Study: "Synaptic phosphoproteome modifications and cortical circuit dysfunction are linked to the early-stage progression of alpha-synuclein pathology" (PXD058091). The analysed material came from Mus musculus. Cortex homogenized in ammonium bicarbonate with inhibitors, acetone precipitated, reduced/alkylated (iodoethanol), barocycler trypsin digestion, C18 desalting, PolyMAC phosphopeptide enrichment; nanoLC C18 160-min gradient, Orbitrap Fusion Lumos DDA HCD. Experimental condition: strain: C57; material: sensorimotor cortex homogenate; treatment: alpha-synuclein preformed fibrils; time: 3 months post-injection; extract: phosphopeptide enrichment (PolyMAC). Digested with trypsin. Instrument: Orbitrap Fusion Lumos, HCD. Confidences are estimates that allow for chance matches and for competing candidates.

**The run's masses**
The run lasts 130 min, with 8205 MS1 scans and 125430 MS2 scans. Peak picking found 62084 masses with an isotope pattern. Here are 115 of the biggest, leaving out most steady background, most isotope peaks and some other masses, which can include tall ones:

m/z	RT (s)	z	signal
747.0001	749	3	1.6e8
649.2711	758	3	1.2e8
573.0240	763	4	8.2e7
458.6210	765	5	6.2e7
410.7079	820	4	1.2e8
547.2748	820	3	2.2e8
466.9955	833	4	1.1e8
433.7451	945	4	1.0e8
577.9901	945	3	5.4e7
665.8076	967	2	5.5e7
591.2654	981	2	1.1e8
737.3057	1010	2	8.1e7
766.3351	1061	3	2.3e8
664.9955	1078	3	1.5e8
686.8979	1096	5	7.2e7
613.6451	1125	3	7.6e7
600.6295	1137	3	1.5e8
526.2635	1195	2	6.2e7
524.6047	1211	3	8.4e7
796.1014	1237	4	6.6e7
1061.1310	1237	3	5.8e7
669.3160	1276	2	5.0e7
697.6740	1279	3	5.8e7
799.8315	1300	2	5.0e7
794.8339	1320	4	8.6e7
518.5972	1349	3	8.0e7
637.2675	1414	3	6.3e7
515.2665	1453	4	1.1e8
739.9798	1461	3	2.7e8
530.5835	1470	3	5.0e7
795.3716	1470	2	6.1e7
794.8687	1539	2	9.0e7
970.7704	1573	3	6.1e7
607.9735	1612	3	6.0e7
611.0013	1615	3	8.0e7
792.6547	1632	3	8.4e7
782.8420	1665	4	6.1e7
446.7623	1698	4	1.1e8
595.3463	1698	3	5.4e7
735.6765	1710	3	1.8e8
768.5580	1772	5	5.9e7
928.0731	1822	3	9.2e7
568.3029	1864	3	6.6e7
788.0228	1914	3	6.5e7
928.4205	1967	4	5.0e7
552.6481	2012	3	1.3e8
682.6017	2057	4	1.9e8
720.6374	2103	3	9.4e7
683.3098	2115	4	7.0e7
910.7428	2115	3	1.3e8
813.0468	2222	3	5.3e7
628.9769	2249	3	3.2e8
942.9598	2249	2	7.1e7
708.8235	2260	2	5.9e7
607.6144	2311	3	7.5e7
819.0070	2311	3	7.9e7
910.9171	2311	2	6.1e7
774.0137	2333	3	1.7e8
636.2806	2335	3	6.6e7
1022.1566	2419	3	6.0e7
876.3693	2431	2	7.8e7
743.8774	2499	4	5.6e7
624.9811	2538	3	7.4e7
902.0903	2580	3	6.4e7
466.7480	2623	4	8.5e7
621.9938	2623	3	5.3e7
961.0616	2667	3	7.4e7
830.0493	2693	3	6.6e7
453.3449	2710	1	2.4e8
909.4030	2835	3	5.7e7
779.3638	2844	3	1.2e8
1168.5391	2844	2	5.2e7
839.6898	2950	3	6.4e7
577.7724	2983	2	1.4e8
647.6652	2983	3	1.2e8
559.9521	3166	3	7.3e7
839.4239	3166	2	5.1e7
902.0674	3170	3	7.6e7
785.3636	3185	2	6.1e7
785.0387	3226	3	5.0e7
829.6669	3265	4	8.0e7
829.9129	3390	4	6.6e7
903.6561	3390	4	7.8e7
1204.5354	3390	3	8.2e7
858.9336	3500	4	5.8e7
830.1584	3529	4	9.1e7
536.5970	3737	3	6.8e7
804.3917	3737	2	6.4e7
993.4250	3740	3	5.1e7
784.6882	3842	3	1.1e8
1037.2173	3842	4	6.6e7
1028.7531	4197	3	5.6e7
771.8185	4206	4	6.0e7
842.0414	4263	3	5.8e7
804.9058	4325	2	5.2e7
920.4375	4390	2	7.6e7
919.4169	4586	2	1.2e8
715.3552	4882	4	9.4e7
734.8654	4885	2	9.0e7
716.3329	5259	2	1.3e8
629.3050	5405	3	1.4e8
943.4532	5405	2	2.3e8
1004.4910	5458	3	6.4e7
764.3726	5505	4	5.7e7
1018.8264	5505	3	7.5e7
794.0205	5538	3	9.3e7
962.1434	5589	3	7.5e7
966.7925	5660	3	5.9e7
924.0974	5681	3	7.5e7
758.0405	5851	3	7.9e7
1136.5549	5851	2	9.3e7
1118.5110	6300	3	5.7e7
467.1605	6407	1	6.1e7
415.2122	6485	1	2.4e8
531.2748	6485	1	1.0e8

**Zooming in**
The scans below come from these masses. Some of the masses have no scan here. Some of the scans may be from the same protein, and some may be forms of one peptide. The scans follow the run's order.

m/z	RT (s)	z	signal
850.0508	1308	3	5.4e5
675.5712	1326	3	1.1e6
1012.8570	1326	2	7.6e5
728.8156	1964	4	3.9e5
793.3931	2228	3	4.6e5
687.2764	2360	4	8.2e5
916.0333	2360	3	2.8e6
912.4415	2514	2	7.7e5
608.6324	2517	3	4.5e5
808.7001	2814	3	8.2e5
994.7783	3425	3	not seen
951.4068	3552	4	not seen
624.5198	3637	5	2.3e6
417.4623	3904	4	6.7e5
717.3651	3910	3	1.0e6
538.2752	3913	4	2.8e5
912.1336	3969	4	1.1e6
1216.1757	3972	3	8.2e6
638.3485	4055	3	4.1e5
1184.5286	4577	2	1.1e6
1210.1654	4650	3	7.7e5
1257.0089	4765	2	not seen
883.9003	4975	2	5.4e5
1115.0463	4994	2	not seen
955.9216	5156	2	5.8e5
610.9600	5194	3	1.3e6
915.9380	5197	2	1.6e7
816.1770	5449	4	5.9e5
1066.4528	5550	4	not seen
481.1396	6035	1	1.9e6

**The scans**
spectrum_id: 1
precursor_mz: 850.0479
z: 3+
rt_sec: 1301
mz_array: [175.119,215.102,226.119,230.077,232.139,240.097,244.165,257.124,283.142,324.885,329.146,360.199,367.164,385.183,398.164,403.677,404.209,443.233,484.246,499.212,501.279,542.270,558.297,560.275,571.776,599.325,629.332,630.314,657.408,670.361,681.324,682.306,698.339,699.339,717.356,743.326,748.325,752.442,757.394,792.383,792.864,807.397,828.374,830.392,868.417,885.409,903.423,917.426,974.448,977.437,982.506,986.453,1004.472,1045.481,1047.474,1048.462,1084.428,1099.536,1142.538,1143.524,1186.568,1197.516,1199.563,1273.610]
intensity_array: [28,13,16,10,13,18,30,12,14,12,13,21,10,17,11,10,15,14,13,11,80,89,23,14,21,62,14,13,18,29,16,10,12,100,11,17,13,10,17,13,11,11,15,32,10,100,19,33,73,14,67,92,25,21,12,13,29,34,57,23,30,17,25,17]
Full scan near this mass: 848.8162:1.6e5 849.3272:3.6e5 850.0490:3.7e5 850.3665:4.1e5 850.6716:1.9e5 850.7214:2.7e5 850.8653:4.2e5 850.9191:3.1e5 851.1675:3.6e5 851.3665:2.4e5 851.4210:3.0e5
First choice: RSTAGS[Phospho]PPAAAGSGTGPAGSC[Carbamidomethyl]APAAGAGR
Estimated confidence: 0.75
Runners-up: RS[Phospho]TAGSPPAAAGSGTGPAGSC[Carbamidomethyl]APAAGAGR 0.10; RST[Phospho]AGSPPAAAGSGTGPAGSC[Carbamidomethyl]APAAGAGR 0.05
Protein: Glucocorticoid-induced transcript 1 protein (Glcci1, Q8K3I9)
Ion assignments (top candidate):
ion	m/z
y1	175.119
int GPA	226.119
y2	232.139
int AGAG	257.124
int GPAG	283.142
y4	360.199
b9-H3PO4++	404.209
b6-H3PO4	542.270
y13++	571.776
y7	599.325
y8	670.361
b17-H2O++	743.326
b9-H3PO4	807.397
y9	830.392
y10	917.426
y11	974.448
y12	1045.481
b11	1047.474
y13	1142.538
y14	1199.563

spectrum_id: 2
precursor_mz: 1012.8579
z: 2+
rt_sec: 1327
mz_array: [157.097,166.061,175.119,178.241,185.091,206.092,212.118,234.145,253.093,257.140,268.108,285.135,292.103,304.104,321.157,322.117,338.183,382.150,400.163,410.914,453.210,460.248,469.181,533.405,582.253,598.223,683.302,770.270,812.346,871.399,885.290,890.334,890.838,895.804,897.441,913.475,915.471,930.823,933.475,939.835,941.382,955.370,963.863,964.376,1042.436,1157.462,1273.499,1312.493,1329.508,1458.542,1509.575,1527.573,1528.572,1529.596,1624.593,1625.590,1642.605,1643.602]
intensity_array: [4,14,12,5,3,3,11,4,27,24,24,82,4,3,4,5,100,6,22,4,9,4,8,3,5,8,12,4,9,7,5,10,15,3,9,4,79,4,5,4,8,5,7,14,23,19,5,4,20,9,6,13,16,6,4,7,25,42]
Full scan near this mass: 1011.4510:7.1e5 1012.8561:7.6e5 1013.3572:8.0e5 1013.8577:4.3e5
First choice: FHDS[Phospho]EGDDTEETEDYR
Estimated confidence: 0.99
Runners-up: n/a
Protein: Bcl-2-associated transcription factor 1 (Bclaf1, Q8K019)
Ion assignments:
ion	m/z
y1	175.119
int HD	253.093
a2	257.140
b2	285.135
y2-NH3	321.157
y2	338.183
b3-H2O	382.150
b3	400.163
y3	453.210
b4-H3PO4	469.181
y4	582.253
b5-H3PO4	598.223
y5	683.302
b7-H3PO4	770.270
y6	812.346
y15-H3PO4++	890.334
y15-H3PO4++ isotope	890.838
y7	941.382
precursor-H3PO4++	963.863
y8	1042.436
y9	1157.462
y11-NH3	1312.493
y11	1329.508
y12	1458.542
y13-H3PO4	1527.573
y13-H3PO4 isotope	1528.572
y14-H3PO4	1642.605
y14-H3PO4 isotope	1643.602

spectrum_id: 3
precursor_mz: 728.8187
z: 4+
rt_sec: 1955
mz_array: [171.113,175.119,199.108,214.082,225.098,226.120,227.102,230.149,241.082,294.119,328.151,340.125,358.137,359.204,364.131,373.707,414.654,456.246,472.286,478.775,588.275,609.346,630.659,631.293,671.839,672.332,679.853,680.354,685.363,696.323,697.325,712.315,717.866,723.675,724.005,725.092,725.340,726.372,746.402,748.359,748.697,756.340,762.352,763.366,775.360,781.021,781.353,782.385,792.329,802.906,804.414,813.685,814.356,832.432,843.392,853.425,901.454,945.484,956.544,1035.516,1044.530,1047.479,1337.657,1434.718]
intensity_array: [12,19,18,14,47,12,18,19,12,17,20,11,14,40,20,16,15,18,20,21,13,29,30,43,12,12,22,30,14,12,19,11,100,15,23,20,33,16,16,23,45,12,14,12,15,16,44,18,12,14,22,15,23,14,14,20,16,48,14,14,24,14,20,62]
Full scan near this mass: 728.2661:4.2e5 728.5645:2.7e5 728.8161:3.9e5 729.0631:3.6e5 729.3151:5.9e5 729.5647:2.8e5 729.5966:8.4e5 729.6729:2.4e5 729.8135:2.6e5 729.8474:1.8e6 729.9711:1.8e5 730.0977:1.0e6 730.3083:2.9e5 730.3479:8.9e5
First choice: SGSGSVGNGSSRYS[Phospho]PSQNS[Phospho]PIHHIPSR
Estimated confidence: 0.20
Runners-up: S[Phospho]GSGSVGNGSSRYSPSQNS[Phospho]PIHHIPSR 0.10; SGS[Phospho]GSVGNGSSRYSPSQNS[Phospho]PIHHIPSR 0.10; SGSGSVGNGSSRYS[Phospho]PS[Phospho]QNSPIHHIPSR 0.05; none of these 0.55
Protein: Bcl-2-associated transcription factor 1 (Bclaf1, Q8K019), if the peptide is right
Ion assignments (top candidate):
ion	m/z
y1	175.119
b3-H2O	214.082
b5-H2O	358.137
y3	359.204
y6++	373.707
y4	472.286
y8++	478.775
y5	609.346
y13-H3PO4++	726.372
y6	746.402
y8	956.544

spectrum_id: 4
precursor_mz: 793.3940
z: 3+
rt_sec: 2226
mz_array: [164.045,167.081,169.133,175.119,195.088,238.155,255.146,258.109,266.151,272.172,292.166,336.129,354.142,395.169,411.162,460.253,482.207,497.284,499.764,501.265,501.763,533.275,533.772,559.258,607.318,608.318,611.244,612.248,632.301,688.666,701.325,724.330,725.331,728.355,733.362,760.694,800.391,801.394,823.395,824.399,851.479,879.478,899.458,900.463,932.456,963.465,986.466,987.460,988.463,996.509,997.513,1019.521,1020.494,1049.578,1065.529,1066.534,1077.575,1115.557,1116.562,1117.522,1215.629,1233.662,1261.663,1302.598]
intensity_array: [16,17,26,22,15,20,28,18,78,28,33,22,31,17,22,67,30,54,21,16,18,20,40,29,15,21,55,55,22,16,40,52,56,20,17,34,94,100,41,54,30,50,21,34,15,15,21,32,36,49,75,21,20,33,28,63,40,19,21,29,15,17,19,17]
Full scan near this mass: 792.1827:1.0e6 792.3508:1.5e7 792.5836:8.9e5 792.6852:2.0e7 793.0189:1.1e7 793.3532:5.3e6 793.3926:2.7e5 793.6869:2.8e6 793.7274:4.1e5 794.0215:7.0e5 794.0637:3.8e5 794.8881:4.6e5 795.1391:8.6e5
First choice: AAQGARPGGLPTPSPGPTTS[Phospho]PGPAR
Estimated confidence: 0.45
Runners-up: AAQGARPGGLPTPSPGPTT[Phospho]SPGPAR 0.05; AAQGARPGGLPTPSPGPT[Phospho]TSPGPAR 0.05; none of these 0.45
Protein: Tetratricopeptide repeat protein 9B (Ttc9b, Q9D6E4), if the peptide is right
Ion assignments (top candidate):
ion	m/z
y1	175.119
y5	497.284
y11++	559.258
a10	851.479
b10	879.478
y11-H3PO4	1019.521
a12	1049.578
b12	1077.575
a14	1233.662
b14	1261.663

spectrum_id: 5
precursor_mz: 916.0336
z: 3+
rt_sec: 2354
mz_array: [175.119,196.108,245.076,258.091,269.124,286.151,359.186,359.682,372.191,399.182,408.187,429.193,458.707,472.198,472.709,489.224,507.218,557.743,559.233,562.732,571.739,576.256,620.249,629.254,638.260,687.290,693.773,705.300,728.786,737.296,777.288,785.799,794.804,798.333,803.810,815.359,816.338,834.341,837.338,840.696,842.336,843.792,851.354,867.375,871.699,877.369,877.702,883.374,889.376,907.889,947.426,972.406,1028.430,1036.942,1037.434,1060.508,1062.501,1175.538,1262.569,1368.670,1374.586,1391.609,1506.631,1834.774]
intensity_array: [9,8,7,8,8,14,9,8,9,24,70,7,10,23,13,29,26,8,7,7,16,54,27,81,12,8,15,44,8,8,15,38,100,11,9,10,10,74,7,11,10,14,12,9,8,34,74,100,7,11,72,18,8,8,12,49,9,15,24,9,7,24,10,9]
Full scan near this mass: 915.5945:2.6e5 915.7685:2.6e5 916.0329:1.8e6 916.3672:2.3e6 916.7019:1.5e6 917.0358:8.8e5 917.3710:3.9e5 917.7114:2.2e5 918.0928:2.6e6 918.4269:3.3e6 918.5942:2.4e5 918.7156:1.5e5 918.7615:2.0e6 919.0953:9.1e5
First choice: EREREDES[Phospho]EDESDILEESPC[Carbamidomethyl]GR
Estimated confidence: 0.99
Runners-up: n/a
Protein: Nuclear receptor-binding protein 2 (Nrbp2, Q91V36)
Ion assignments:
ion	m/z
y1	175.119
int ED	245.076
int PC[Carbamidomethyl]	258.091
b2-NH3	269.124
b2	286.151
b6-H2O++	399.182
b6++	408.187
y4-NH3	472.198
b7++	472.709
y4	489.224
b8-H3PO4++	507.218
y5-NH3	559.233
b9-H3PO4++	571.739
y5	576.256
b10-H3PO4++	629.254
y6-H2O	687.290
b11-H3PO4++	693.773
y6	705.300
b12-H3PO4++	737.296
b13-H3PO4++	794.804
b6-NH3	798.333
b6	815.359
y7-H2O	816.338
y7	834.341
b13++	843.792
b14-H3PO4++	851.354
precursor-H3PO4+++	883.374
b15-H3PO4++	907.889
y8	947.426
b16-H3PO4++	972.406
y9	1060.508
y10	1175.538
y11	1262.569
y12-NH3	1374.586
y12	1391.609
y13	1506.631

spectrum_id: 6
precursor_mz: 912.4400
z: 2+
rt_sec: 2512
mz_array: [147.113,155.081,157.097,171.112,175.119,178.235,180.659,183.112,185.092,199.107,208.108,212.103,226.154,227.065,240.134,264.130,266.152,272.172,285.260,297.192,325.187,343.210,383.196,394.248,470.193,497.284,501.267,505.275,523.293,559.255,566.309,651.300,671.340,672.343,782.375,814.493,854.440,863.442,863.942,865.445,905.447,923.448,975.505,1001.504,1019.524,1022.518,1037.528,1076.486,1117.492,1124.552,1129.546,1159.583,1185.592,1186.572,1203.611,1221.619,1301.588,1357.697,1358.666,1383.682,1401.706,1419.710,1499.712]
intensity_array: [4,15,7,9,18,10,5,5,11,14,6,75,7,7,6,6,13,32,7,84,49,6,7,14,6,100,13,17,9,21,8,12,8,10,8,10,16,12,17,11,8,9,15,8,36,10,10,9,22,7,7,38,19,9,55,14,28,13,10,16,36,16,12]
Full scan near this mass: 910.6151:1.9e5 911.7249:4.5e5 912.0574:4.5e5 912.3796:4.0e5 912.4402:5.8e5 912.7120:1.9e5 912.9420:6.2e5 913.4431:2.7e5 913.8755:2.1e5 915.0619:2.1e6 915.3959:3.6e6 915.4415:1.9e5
First choice: PGGLPTPSPGPTTS[Phospho]PGPAR
Estimated confidence: 0.95
Runners-up: n/a
Protein: Tetratricopeptide repeat protein 9B (Ttc9b, Q9D6E4)
Ion assignments:
ion	m/z
b2	155.081
int PS-CO	157.097
int GL	171.112
y1	175.119
int PS	185.092
int PT	199.107
b3	212.103
a4	297.192
b4	325.187
y3	343.210
y5	497.284
b6-H2O	505.275
b6	523.293
y11++	559.255
y6-H3PO4	566.309
y13++	651.300
precursor-H3PO4++	863.442
precursor-H3PO4++ isotope	863.942
y9-H3PO4	865.445
y11-H3PO4	1019.524
y11	1117.492
y13-H3PO4	1203.611
y13	1301.588
b16-H3PO4	1383.682
y15-H3PO4	1401.706

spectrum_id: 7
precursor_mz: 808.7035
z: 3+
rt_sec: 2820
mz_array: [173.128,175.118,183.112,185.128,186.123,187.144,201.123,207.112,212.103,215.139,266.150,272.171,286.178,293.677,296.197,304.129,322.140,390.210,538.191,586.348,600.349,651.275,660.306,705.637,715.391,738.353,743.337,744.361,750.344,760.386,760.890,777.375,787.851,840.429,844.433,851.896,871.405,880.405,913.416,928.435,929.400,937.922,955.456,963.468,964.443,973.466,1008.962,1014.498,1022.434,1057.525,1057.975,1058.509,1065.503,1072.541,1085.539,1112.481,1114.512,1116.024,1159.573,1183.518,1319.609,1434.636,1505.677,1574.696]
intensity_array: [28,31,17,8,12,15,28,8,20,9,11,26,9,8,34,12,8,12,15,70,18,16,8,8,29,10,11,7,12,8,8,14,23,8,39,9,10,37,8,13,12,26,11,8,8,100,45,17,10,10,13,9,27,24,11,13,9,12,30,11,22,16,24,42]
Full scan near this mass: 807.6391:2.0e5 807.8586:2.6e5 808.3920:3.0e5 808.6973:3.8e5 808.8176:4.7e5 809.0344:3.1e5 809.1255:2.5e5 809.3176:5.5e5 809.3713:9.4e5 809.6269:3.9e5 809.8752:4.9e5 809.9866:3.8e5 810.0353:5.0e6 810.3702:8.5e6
First choice: T[Phospho]AC[Carbamidomethyl]KHLWKC[Carbamidomethyl]SVEHHTFFR
Estimated confidence: 0.90
Runners-up: n/a
Protein: Band 4.1-like protein 4A (Epb41l4a, P52963)
Ion assignments:
ion	m/z
y1	175.118
y10++	660.306
y6	844.433
y7-H2O	955.456
y7	973.466
y8	1072.541
y9	1159.573
y10	1319.609
b11-NH3	1434.636

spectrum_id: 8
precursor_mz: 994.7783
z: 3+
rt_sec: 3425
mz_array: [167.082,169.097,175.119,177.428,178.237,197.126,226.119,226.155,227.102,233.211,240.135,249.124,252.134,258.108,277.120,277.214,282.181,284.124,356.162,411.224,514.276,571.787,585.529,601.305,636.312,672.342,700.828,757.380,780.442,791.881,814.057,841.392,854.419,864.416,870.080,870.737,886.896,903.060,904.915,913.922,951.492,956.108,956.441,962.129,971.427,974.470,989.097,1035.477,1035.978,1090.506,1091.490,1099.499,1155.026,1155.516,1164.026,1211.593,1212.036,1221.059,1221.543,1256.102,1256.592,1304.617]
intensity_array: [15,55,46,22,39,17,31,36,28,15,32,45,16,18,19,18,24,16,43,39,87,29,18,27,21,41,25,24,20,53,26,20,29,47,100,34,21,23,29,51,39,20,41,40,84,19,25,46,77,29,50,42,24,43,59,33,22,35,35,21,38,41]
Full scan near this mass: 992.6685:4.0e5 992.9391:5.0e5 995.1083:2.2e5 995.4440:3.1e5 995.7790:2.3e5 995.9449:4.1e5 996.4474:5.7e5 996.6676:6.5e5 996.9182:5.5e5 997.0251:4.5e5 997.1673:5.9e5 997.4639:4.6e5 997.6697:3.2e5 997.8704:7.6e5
First choice: EFPALEQKDEDS[Phospho]LEEDAQRAPGSGQR
Estimated confidence: 0.99
Runners-up: n/a
Protein: NAC-alpha domain-containing protein 1 (Nacad, Q5SWP3)
Ion assignments:
ion	m/z
int PA	169.097
y1	175.119
int APG	226.119
a2	249.124
int EQ	258.108
b2	277.120
int PAL	282.181
b3-H2O	356.162
int PALE	411.224
y10++	514.276
y11++	571.787
y6	601.305
y12++	636.312
y7	672.342
y13++	700.828
y14++	757.380
y15-H3PO4++	791.881
y17-H3PO4++	913.922
precursor-H3PO4+++	962.129
y18-H3PO4++	971.427
precursor-NH3+++	989.097
y19-H3PO4++	1035.477
y19-H3PO4++ isotope	1035.978
y20-H3PO4++	1099.499
y21-H3PO4++	1164.026
y23-H3PO4++	1256.102
y24-H3PO4++	1304.617

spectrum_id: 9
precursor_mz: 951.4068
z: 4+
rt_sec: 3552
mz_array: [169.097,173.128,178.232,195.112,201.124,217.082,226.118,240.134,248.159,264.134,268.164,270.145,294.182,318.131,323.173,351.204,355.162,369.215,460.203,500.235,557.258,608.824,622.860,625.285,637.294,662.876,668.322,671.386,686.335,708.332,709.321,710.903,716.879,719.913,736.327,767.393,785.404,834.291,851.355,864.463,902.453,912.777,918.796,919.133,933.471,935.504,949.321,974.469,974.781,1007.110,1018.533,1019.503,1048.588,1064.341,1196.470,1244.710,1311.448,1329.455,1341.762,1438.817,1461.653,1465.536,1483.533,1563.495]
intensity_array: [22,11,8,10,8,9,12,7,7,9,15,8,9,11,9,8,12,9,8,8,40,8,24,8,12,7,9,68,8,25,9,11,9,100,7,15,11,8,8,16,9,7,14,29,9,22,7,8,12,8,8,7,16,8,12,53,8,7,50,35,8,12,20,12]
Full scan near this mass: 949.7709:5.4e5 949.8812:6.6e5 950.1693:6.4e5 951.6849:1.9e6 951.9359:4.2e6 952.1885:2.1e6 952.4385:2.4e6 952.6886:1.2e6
First choice: RQLHIEGAS[Phospho]LELS[Phospho]DDDTESKTSDVNDTQPPQSE as its M+1 isotope
Estimated confidence: 0.15
Runners-up: RQLHIEGAS[Phospho]LELSDDDTES[Phospho]KTSDVNDTQPPQSE as its M+1 isotope 0.10; RQLHIEGAS[Phospho]LELSDDDTESKTS[Phospho]DVNDTQPPQSE as its M+1 isotope 0.10; RQLHIEGAS[Phospho]LELSDDDT[Phospho]ESKTSDVNDTQPPQSE as its M+1 isotope 0.05; none of these 0.60
Protein: Myosin-10 (Myh10, Q61879), if the peptide is right
Ion assignments (top candidate):
ion	m/z
y2-H2O	217.082
b4++	268.164
y4	460.203
y5	557.258
b11-H3PO4++	608.824

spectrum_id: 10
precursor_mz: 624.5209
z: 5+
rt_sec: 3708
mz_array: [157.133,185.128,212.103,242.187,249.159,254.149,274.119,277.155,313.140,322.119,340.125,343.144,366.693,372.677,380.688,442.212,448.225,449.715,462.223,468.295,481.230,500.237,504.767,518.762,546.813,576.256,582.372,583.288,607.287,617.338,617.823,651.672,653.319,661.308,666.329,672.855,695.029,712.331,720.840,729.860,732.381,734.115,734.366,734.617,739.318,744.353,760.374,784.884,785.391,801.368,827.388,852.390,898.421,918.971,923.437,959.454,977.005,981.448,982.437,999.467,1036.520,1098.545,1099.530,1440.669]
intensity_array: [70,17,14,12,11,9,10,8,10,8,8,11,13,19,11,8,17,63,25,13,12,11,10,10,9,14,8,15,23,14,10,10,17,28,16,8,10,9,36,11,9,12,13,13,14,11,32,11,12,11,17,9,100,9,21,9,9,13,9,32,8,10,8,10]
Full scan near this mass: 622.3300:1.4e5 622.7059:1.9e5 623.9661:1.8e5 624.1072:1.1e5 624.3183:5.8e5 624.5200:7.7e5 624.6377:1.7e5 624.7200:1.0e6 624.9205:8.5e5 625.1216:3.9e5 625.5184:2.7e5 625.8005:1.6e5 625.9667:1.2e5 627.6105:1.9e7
First choice: no peptide assigned
Seems to contain ions of: ALSDHHVYLEGTLLKPNMVTPGHAC[Carbamidomethyl]TQK, 5+, precursor 624.32. Ions: b2 185.128, y5 607.287, b6 661.308, b7 760.374, y7 801.368, y8 898.421, b8 923.437, y9 999.467, b9 1036.520, y13 1440.669

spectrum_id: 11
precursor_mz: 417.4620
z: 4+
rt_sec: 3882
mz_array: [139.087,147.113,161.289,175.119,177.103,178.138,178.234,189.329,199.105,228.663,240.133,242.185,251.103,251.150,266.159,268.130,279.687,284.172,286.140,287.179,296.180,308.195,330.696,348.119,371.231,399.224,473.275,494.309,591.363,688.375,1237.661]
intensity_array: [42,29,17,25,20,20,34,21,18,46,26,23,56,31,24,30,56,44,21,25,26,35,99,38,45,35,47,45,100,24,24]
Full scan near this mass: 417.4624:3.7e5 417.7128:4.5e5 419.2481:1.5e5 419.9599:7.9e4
First choice: LKELFDYS[Phospho]PPLHK
Estimated confidence: 0.98
Runners-up: n/a
Protein: Bcl-2-associated transcription factor 1 (Bclaf1, Q8K019)
Ion assignments:
ion	m/z
y1	147.113
b2	242.185
y2-H2O	266.159
y2	284.172
y5++	296.180
int PPL	308.195
y6-H3PO4++	330.696
b3	371.231
y4	494.309
y5	591.363

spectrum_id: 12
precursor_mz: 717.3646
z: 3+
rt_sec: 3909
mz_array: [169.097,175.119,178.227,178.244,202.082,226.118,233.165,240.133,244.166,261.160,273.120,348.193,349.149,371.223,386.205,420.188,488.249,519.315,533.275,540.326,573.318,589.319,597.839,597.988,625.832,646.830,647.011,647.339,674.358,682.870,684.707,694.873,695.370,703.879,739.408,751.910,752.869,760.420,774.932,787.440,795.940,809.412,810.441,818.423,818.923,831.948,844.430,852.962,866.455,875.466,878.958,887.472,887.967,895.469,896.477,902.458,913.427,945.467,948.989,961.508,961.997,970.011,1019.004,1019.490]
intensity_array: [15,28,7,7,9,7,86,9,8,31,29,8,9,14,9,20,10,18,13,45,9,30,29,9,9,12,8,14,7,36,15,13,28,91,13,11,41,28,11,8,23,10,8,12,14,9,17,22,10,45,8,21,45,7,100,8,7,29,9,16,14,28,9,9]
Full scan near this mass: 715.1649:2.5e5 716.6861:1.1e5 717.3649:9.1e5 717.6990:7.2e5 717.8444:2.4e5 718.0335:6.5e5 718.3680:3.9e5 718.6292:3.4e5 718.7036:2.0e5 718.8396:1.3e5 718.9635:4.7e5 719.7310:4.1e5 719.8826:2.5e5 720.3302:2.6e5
First choice: IFSNALPDDLRS[Phospho]PIRAER
Estimated confidence: 0.99
Runners-up: n/a
Protein: Nuclear receptor-binding protein 2 (Nrbp2, Q91V36)
Ion assignments:
ion	m/z
y1	175.119
int SN	202.082
a2	233.165
b2	261.160
int SNA	273.120
b3	348.193
y6++	371.223
int SNAL	386.205
int FSNA	420.188
b5	533.275
y9-H3PO4++	540.326
y9++	589.319
y10-H3PO4++	597.839
y10++	646.830
precursor-H3PO4+++	684.707
y12-H3PO4++	703.879
y12++	752.869
y13-H3PO4++	760.420
y14-H3PO4++	795.940
y13++	809.412
y15-H3PO4++	852.962
y16-H3PO4++	896.477
y16++	945.467
y17-H3PO4++	970.011
y17++	1019.004

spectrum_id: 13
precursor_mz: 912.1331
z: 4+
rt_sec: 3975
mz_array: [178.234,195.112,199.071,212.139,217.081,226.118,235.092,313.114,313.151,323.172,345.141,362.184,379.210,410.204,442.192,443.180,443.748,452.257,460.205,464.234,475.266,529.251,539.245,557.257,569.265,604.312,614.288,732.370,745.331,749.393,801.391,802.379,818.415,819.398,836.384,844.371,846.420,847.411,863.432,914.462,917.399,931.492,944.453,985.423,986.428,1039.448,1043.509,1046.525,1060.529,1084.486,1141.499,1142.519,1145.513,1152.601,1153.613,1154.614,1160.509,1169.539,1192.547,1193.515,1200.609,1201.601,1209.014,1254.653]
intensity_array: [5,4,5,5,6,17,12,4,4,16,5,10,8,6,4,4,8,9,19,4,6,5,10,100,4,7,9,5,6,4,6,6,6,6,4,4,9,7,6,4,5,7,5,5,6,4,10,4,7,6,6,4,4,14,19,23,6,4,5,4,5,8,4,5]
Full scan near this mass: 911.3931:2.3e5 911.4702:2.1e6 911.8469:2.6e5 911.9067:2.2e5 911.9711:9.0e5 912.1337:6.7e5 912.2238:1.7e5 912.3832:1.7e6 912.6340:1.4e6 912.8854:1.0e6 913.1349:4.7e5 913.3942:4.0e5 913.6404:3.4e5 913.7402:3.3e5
First choice: QLHIEGAS[Phospho]LELS[Phospho]DDDTESKTSDVNDTQPPQSE
Estimated confidence: 0.20
Runners-up: QLHIEGAS[Phospho]LELSDDDTES[Phospho]KTSDVNDTQPPQSE 0.15; QLHIEGAS[Phospho]LELSDDDTESKTS[Phospho]DVNDTQPPQSE 0.15; QLHIEGAS[Phospho]LELSDDDT[Phospho]ESKTSDVNDTQPPQSE 0.10; none of these 0.40
Protein: Myosin-10 (Myh10, Q61879), if the peptide is right
Ion assignments (top candidate):
ion	m/z
int PP	195.112
y2-H2O	217.081
int QP	226.118
y2	235.092
int PQS	313.151
int QPP	323.172
y3-H2O	345.141
b3-NH3	362.184
b3	379.210
int PPQS	410.204
y4-H2O	442.192
y4-NH3	443.180
y4	460.205
b4-NH3	475.266
y5-H2O	539.245
y5	557.257
b5-NH3	604.312
b7-NH3	732.370
b7	749.393
b8-H3PO4	818.415
b9-H3PO4	931.492
b10-NH3	1141.499

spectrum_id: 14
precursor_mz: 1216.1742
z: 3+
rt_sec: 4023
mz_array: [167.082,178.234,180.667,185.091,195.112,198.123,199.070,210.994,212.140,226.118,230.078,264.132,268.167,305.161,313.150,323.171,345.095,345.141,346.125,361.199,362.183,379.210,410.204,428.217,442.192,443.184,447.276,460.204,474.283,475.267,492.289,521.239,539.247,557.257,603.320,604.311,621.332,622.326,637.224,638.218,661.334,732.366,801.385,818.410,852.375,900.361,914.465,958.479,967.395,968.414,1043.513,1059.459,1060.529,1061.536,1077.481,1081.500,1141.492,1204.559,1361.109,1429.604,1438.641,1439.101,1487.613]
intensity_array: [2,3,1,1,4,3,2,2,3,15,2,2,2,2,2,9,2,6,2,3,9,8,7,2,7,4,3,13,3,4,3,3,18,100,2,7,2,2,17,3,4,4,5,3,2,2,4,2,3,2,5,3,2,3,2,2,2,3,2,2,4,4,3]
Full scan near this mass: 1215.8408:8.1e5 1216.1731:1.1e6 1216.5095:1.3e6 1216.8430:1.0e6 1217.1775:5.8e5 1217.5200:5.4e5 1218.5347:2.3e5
First choice: QLHIEGAS[Phospho]LELSDDDTESKTS[Phospho]DVNDTQPPQSE as its M+1 isotope
Estimated confidence: 0.20
Runners-up: QLHIEGAS[Phospho]LELSDDDTES[Phospho]KTSDVNDTQPPQSE as its M+1 isotope 0.20; QLHIEGAS[Phospho]LELSDDDTESKT[Phospho]SDVNDTQPPQSE as its M+1 isotope 0.10; QLHIEGAS[Phospho]LELS[Phospho]DDDTESKTSDVNDTQPPQSE as its M+1 isotope 0.10; none of these 0.40
Protein: Myosin-10 (Myh10, Q61879), if the peptide is right
Ion assignments (top candidate):
ion	m/z
int PP	195.112
int QP-CO	198.123
int QP	226.118
int ND	230.078
int PQS	313.150
int QPP	323.171
y3-H2O	345.141
y3-NH3	346.125
b3-H2O	361.199
b3-NH3	362.183
b3	379.210
int PPQS	410.204
y4-H2O	442.192
y4-NH3	443.184
y4	460.204
b4-H2O	474.283
b4-NH3	475.267
b4	492.289
y5-H2O	539.247
y5	557.257
b5-H2O	603.320
b5-NH3	604.311
b5	621.332
b6-NH3	661.334
b7-NH3	732.366
b8-H3PO4	818.410
b15++	852.375
b17++	967.395
b10-H3PO4	1060.529
b10-H3PO4 isotope	1061.536
b10-NH3	1141.492

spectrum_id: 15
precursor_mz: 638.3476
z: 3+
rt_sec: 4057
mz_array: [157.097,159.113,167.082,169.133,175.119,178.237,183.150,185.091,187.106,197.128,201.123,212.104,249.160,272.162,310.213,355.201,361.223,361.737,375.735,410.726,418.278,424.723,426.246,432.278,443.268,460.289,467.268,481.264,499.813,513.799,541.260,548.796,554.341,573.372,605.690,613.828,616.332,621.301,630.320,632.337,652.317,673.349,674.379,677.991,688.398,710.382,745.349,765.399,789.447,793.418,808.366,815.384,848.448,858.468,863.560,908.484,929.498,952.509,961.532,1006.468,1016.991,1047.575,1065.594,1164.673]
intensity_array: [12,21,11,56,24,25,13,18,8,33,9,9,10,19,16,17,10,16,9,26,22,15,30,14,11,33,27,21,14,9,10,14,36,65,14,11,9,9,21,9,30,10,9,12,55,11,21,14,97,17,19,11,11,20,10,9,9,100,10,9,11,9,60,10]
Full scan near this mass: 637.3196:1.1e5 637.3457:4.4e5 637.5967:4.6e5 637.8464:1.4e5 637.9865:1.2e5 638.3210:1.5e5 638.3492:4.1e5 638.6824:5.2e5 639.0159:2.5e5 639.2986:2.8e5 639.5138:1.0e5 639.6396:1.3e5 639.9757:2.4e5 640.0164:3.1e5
First choice: S[Phospho]RSLKPVLYTDLVVSR
Estimated confidence: 0.60
Runners-up: SRS[Phospho]LKPVLYTDLVVSR 0.40
Protein: Isoform 2 of PH and SEC7 domain-containing protein 1 (Psd, Q5DTT2-2)
Ion assignments (top candidate):
ion	m/z
int VS-CO	159.113
int PV-CO	169.133
y1	175.119
int VS	187.106
int PV	197.128
int SL	201.123
int PVL	310.213
y3	361.223
b7-H3PO4++	375.735
b7++	424.723
b4-H3PO4	426.246
b8-H3PO4++	432.278
y4	460.289
b8++	481.264
b5-H3PO4	554.341
y5	573.372
precursor-H3PO4+++	605.690
precursor-H2O+++	632.337
b5	652.317
y6	688.398
y7	789.447
b7	848.448
y8	952.509
b8	961.532
y9-H2O	1047.575
y9	1065.594
y10	1164.673

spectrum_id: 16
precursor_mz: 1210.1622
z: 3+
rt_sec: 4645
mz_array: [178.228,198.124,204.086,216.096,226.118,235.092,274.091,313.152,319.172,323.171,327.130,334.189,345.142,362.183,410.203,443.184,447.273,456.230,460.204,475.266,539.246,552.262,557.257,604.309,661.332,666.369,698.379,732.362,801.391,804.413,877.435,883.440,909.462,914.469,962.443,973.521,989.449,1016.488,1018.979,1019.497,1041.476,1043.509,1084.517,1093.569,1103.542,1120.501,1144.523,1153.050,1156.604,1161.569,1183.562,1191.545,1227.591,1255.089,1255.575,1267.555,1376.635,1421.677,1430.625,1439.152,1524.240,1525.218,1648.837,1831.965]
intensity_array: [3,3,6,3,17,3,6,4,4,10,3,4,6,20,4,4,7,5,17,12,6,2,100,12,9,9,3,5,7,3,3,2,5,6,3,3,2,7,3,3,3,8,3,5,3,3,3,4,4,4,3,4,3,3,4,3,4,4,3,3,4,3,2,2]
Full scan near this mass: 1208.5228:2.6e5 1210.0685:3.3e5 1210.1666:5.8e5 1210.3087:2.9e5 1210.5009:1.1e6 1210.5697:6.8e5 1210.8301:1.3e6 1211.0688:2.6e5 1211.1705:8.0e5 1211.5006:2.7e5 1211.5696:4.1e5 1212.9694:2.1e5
First choice: [Gln->pyro-Glu]-QLHIEGAS[Phospho]LELSDDDTESKTS[Phospho]DVNDTQPPQSE
Estimated confidence: 0.20
Runners-up: [Gln->pyro-Glu]-QLHIEGAS[Phospho]LELSDDDTESKTSDVNDT[Phospho]QPPQSE 0.15; [Gln->pyro-Glu]-QLHIEGAS[Phospho]LELSDDDTES[Phospho]KTSDVNDTQPPQSE 0.15; [Gln->pyro-Glu]-QLHIEGAS[Phospho]LELS[Phospho]DDDTESKTSDVNDTQPPQSE 0.10; none of these 0.40
Protein: Myosin-10 (Myh10, Q61879), if the peptide is right
Ion assignments (top candidate):
ion	m/z
int QP-CO	198.124
int QS	216.096
int QP	226.118
y2	235.092
int PQS	313.152
int QPP	323.171
a3	334.189
y3-H2O	345.142
b3	362.183
int PPQS	410.203
a4	447.273
y4	460.204
b4	475.266
y5-H2O	539.246
y5	557.257
b5	604.309
b6	661.332
b7	732.362
b8-H3PO4	801.391
b9-H3PO4	914.469
b10-H3PO4	1043.509
b11-H3PO4	1156.604

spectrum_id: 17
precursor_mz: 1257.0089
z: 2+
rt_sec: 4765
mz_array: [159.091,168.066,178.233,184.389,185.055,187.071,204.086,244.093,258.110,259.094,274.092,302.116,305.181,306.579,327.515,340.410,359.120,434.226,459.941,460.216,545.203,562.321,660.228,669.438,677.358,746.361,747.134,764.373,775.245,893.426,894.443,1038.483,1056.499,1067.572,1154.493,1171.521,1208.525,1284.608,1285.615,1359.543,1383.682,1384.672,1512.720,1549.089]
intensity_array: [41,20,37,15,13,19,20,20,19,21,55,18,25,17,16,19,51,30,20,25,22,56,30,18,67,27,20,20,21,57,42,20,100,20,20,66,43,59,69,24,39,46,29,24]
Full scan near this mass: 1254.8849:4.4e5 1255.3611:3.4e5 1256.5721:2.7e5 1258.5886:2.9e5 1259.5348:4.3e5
First choice: ADGDWDDQEVLDYFS[Phospho]DKESAK
Estimated confidence: 0.99
Runners-up: n/a
Protein: Bcl-2-associated transcription factor 1 (Bclaf1, Q8K019)
Ion assignments:
ion	m/z
W immonium	159.091
b2	187.071
b3	244.093
int QE	258.110
int DW	302.116
y3	305.181
b4	359.120
y4	434.226
b5	545.203
y5	562.321
b6	660.228
y6	677.358
y7-H3PO4	746.361
b7	775.245
y8-H3PO4	893.426
y9-H3PO4	1056.499
y9	1154.493
y10-H3PO4	1171.521
y11-H3PO4	1284.608
y11-H3PO4 isotope	1285.615
b12	1359.543
y12-H3PO4	1383.682
y13-H3PO4	1512.720

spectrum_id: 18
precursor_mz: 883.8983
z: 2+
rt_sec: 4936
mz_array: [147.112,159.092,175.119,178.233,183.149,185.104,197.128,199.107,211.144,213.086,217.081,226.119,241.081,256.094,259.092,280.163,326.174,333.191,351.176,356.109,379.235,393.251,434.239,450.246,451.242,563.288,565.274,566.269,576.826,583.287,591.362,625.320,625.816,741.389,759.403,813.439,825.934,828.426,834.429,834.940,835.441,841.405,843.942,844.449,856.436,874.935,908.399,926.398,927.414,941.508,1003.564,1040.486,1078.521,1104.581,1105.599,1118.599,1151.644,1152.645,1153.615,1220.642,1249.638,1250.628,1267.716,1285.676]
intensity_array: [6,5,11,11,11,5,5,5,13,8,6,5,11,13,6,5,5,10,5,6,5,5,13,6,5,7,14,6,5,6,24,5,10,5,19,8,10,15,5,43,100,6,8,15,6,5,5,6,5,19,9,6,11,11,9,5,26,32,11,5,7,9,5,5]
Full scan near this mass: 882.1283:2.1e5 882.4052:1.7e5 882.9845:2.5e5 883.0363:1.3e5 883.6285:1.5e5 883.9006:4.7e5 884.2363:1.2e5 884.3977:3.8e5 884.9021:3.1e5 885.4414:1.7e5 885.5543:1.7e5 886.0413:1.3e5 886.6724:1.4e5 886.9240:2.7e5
First choice: GSEEDPLLS[Phospho]PVETWK
Estimated confidence: 0.99
Runners-up: n/a
Protein: Rho GTPase-activating protein 5 (Arhgap5, P97393)
Ion assignments:
ion	m/z
y1	147.112
W immonium	159.092
b3-H2O	256.094
y2	333.191
y3	434.239
y4	563.288
y10++	625.320
y6-H2O	741.389
y6	759.403
y7-H3PO4	828.426
b8	841.405
y7-H2O	908.399
y7	926.398
y8-H3PO4	941.508
y10-H3PO4	1151.644
y10-H3PO4 isotope	1152.645
y10	1249.638

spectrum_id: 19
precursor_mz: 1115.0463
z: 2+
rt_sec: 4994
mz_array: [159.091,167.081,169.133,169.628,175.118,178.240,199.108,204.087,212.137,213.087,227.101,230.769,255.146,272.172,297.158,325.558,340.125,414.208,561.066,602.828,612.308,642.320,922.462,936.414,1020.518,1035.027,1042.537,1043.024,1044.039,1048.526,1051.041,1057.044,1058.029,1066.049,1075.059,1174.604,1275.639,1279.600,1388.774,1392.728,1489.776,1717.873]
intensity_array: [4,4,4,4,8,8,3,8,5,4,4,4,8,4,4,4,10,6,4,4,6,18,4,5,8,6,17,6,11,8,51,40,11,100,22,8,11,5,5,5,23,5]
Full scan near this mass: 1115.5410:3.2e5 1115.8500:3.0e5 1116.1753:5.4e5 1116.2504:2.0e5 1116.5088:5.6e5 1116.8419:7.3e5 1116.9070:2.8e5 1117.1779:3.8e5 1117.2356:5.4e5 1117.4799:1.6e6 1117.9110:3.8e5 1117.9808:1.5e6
First choice: RTSS[Phospho]LDTITGPYLTGQWPR
Estimated confidence: 0.55
Runners-up: RTS[Phospho]SLDTITGPYLTGQWPR 0.20; RT[Phospho]SSLDTITGPYLTGQWPR 0.15
Protein: Glucocorticoid-induced transcript 1 protein (Glcci1, Q8K3I9)
Ion assignments (top candidate):
ion	m/z
W immonium	159.091
y1	175.118
y2-NH3	255.146
y2	272.172
b4-H3PO4	414.208
b6-H3PO4	642.320
b8-H2O	936.414
y8	1020.518
precursor-H3PO4++	1066.049
y10	1174.604
y11	1275.639
y13	1489.776
y15	1717.873

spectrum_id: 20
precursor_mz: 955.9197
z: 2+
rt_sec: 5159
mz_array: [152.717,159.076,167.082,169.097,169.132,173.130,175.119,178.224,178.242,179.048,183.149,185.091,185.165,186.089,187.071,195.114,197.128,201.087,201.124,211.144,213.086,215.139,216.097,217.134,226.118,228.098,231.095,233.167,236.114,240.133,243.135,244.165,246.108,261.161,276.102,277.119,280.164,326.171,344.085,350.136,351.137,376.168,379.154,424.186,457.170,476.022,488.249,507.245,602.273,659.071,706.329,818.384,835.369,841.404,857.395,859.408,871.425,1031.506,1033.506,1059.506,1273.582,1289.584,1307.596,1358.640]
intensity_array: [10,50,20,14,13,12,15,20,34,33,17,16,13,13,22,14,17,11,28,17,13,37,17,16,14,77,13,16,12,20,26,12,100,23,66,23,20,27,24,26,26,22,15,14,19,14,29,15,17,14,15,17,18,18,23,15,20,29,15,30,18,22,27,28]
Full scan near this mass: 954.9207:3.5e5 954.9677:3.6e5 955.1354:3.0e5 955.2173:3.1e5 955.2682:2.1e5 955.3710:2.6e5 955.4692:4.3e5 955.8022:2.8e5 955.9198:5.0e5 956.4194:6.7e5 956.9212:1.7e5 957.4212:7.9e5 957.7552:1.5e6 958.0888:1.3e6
First choice: ELTEEKETAFEFLSS[Phospho]A
Estimated confidence: 0.80
Runners-up: ELTEEKETAFEFLS[Phospho]SA 0.20
Protein: Malate dehydrogenase, cytoplasmic (Mdh1, P14152)
Ion assignments (top candidate):
ion	m/z
y2-H3PO4	159.076
a2	215.139
b2	243.135
y3-H3PO4	246.108
b3-H2O	326.171
y3	344.085
int FEF	424.186
y4	457.170
b9-H2O++	507.245
b5	602.273
b7-H2O	841.404
b7	859.408
b9	1031.506
b11-H2O	1289.584
b11	1307.596

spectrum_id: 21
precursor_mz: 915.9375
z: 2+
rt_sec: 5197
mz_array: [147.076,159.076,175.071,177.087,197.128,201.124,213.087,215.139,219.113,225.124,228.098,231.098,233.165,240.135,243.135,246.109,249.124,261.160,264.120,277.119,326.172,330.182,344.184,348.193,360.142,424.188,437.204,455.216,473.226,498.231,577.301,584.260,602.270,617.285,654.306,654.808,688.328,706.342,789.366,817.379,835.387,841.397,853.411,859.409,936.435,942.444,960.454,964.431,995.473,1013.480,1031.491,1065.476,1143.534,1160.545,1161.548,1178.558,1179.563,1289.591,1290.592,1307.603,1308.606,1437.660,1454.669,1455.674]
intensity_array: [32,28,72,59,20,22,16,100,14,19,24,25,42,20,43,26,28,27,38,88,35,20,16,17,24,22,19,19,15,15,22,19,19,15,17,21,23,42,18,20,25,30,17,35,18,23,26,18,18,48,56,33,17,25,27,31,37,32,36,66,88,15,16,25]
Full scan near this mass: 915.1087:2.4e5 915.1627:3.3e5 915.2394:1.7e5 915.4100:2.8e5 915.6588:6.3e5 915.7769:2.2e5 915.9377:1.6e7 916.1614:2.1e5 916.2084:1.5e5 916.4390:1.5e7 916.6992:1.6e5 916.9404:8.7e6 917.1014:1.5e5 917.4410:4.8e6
First choice: ELTEEKETAFEFLSSA
Estimated confidence: 0.99
Runners-up: n/a
Protein: Malate dehydrogenase, cytoplasmic (Mdh1, P14152)
Ion assignments:
ion	m/z
int SS-CO	147.076
y2-H2O	159.076
int SS	175.071
y2	177.087
int LS	201.124
int TE-H2O	213.087
a2	215.139
int AF	219.113
b2-H2O	225.124
int TE	231.098
int FL-CO	233.165
b2	243.135
y3-H2O	246.109
int FE-CO	249.124
int FL	261.160
y3	264.120
int FE	277.119
b3-H2O	326.172
int FLS-H2O	330.182
b3	344.184
int FLS	348.193
int TEE	360.142
int FEF	424.188
b4-H2O	455.216
b4	473.226
b5-H2O	584.260
b5	602.270
b11++	654.306
b11++ isotope	654.808
b7-H2O	841.397
y8-H2O	853.411
b7	859.409
b8-H2O	942.444
b8	960.454
b9-H2O	1013.480
b9	1031.491
b10-H2O	1160.545
b10-H2O isotope	1161.548
b10	1178.558
b10 isotope	1179.563
b11-H2O	1289.591
b11-H2O isotope	1290.592
b11	1307.603
b11 isotope	1308.606
b12	1454.669
b12 isotope	1455.674

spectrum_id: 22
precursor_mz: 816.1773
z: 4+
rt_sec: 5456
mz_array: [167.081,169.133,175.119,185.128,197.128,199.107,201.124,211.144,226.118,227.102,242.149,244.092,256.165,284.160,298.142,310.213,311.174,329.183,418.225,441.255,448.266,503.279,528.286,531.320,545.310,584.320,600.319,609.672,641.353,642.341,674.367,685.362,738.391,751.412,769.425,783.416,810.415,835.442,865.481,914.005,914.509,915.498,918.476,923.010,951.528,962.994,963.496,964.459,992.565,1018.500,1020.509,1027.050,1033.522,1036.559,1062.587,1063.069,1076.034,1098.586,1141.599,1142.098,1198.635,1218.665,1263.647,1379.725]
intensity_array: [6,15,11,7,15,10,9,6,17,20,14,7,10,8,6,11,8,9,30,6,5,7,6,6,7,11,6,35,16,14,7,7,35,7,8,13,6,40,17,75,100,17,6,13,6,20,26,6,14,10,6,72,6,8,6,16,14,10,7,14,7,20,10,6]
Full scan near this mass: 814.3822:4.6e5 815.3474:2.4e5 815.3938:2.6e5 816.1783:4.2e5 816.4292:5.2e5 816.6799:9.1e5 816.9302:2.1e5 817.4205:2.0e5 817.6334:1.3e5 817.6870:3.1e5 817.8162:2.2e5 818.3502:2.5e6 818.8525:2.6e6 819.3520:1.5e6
First choice: GALSPVLMLSAAPEPPPRPPPALS[Phospho]PPGPGSAPR
Estimated confidence: 0.90
Runners-up: n/a
Protein: Tetratricopeptide repeat protein 9B (Ttc9b, Q9D6E4)
Ion assignments:
ion	m/z
int PV-CO	169.133
y1	175.119
int AL	185.128
int PV	197.128
int PE-CO	199.107
int LS	201.124
int PE	227.102
b3	242.149
int SPV	284.160
int APE	298.142
int PVL	310.213
b4-H2O	311.174
b4	329.183
y9++	418.225
int PVLM	441.255
int PPPR	448.266
y6	584.320
y19+++	642.341
int PEPPPR	674.367
y8	738.391
b8-H2O	751.412
b8	769.425
y9	835.442
y18-H3PO4++	865.481
y19-H3PO4++	914.005
y19-H3PO4++ isotope	914.509
b10-H2O	951.528
y19++	962.994
y19++ isotope	963.496
y20-H2O++	1018.500
y21-H3PO4++	1027.050
y22-H3PO4++	1062.587
y21++	1076.034
y24-H3PO4++	1141.599
y24-H3PO4++ isotope	1142.098
y26-H3PO4++	1263.647
y15-H3PO4	1379.725

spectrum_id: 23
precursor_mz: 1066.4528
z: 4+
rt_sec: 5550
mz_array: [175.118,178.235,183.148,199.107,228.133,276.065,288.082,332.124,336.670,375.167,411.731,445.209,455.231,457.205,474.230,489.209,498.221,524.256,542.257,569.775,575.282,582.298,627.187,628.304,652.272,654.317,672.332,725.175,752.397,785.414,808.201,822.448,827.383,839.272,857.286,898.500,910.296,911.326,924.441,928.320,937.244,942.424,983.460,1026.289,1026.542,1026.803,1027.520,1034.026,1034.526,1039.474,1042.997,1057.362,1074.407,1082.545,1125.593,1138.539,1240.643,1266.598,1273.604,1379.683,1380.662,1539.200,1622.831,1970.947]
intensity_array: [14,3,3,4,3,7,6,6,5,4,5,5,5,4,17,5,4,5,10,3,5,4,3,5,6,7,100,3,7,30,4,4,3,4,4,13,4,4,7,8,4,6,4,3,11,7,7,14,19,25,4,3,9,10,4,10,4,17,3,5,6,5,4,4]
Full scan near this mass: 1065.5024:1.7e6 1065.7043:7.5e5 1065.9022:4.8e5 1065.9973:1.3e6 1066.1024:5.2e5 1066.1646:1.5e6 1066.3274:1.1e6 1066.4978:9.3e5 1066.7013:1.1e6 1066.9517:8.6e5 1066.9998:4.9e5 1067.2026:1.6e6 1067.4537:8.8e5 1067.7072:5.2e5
First choice: DC[Carbamidomethyl]FPYNNYPDS[Phospho]DDDTEAPPPYSPIGDDVQLLPTPSDR
Estimated confidence: 0.55
Runners-up: DC[Carbamidomethyl]FPYNNYPDSDDDT[Phospho]EAPPPYSPIGDDVQLLPTPSDR 0.30; none of these 0.15
Protein: Rho GTPase-activating protein 5 (Arhgap5, P97393)
Ion assignments (top candidate):
ion	m/z
y1	175.118
int PT	199.107
int VQ	228.133
b2	276.065
int GDD	288.082
y6++	336.670
int PYN	375.167
int PPYS	445.209
int PPPY	455.231
y4-NH3	457.205
y4	474.230
int PYNN	489.209
int PIGDD	498.221
int PPPYS	542.257
y5	575.282
int PYNNY	652.272
y6-H2O	654.317
y6	672.332
y7	785.414
y8	898.500
b7	911.326
y9	1026.542
y19++	1034.026
y19++ isotope	1034.526
b8-NH3	1057.362
b8	1074.407
y20++	1082.545
y11	1240.643
y15	1622.831

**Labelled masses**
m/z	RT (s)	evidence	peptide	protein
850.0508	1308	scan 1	RSTAGS[Phospho]PPAAAGSGTGPAGSC[Carbamidomethyl]APAAGAGR (site uncertain)	Glcci1
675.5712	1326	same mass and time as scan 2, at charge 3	FHDS[Phospho]EGDDTEETEDYR	Bclaf1
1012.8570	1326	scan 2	FHDS[Phospho]EGDDTEETEDYR	Bclaf1
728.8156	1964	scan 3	SGSGSVGNGSSRYS[Phospho]PSQNS[Phospho]PIHHIPSR (only a guess)	Bclaf1, if the peptide is right
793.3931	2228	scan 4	AAQGARPGGLPTPSPGPTTS[Phospho]PGPAR (only a guess)	Ttc9b, if the peptide is right
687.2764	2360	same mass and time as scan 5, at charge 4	EREREDES[Phospho]EDESDILEESPC[Carbamidomethyl]GR	Nrbp2
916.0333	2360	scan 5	EREREDES[Phospho]EDESDILEESPC[Carbamidomethyl]GR	Nrbp2
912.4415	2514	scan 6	PGGLPTPSPGPTTS[Phospho]PGPAR	Ttc9b
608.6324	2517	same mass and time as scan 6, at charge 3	PGGLPTPSPGPTTS[Phospho]PGPAR	Ttc9b
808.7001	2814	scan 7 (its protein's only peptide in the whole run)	T[Phospho]AC[Carbamidomethyl]KHLWKC[Carbamidomethyl]SVEHHTFFR	Epb41l4a (rests on one peptide)
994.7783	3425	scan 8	EFPALEQKDEDS[Phospho]LEEDAQRAPGSGQR	Nacad
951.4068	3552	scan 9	RQLHIEGAS[Phospho]LELS[Phospho]DDDTESKTSDVNDTQPPQSE as its M+1 isotope (only a guess)	Myh10, if the peptide is right
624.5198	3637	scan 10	unknown	-
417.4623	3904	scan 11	LKELFDYS[Phospho]PPLHK	Bclaf1
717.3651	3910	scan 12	IFSNALPDDLRS[Phospho]PIRAER	Nrbp2
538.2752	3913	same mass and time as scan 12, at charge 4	IFSNALPDDLRS[Phospho]PIRAER	Nrbp2
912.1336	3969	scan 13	QLHIEGAS[Phospho]LELS[Phospho]DDDTESKTSDVNDTQPPQSE (only a guess)	Myh10, if the peptide is right
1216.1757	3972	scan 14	QLHIEGAS[Phospho]LELSDDDTESKTS[Phospho]DVNDTQPPQSE as its M+1 isotope (only a guess)	Myh10, if the peptide is right
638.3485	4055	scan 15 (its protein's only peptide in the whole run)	S[Phospho]RSLKPVLYTDLVVSR (site uncertain)	Psd (rests on one peptide)
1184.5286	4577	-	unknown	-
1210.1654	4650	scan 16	[Gln->pyro-Glu]-QLHIEGAS[Phospho]LELSDDDTESKTS[Phospho]DVNDTQPPQSE (only a guess)	Myh10, if the peptide is right
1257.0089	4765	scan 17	ADGDWDDQEVLDYFS[Phospho]DKESAK	Bclaf1
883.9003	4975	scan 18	GSEEDPLLS[Phospho]PVETWK	Arhgap5
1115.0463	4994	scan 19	RTSS[Phospho]LDTITGPYLTGQWPR (site uncertain)	Glcci1
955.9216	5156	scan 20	ELTEEKETAFEFLSS[Phospho]A (site uncertain)	Mdh1
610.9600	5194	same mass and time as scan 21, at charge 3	ELTEEKETAFEFLSSA	Mdh1
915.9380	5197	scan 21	ELTEEKETAFEFLSSA	Mdh1
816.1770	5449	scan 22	GALSPVLMLSAAPEPPPRPPPALS[Phospho]PPGPGSAPR	Ttc9b
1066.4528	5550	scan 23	DC[Carbamidomethyl]FPYNNYPDS[Phospho]DDDTEAPPPYSPIGDDVQLLPTPSDR (site uncertain)	Arhgap5
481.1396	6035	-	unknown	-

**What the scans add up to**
- Scans 1 and 19: 2 peptides of Glucocorticoid-induced transcript 1 protein (Glcci1, Q8K3I9). These scans cover residues 21-49 and 160-178 of its 537 residues.
- Scans 2, 11 and 17: 3 peptides of Bcl-2-associated transcription factor 1 (Bclaf1, Q8K019). These scans cover residues 369-389, 392-407 and 503-515 of its 919 residues. Scan 3 may belong here too.
- Scans 5 and 12: 2 peptides of Nuclear receptor-binding protein 2 (Nrbp2, Q91V36). These scans cover residues 13-34 and 196-213 of its 499 residues.
- Scans 6 and 22: 2 peptides of Tetratricopeptide repeat protein 9B (Ttc9b, Q9D6E4). These scans cover residues 4-36 and 101-119 of its 239 residues. Scan 4 may belong here too.
- Scans 18 and 23: 2 peptides of Rho GTPase-activating protein 5 (Arhgap5, P97393). These scans cover residues 971-1007 and 1195-1209 of its 1503 residues.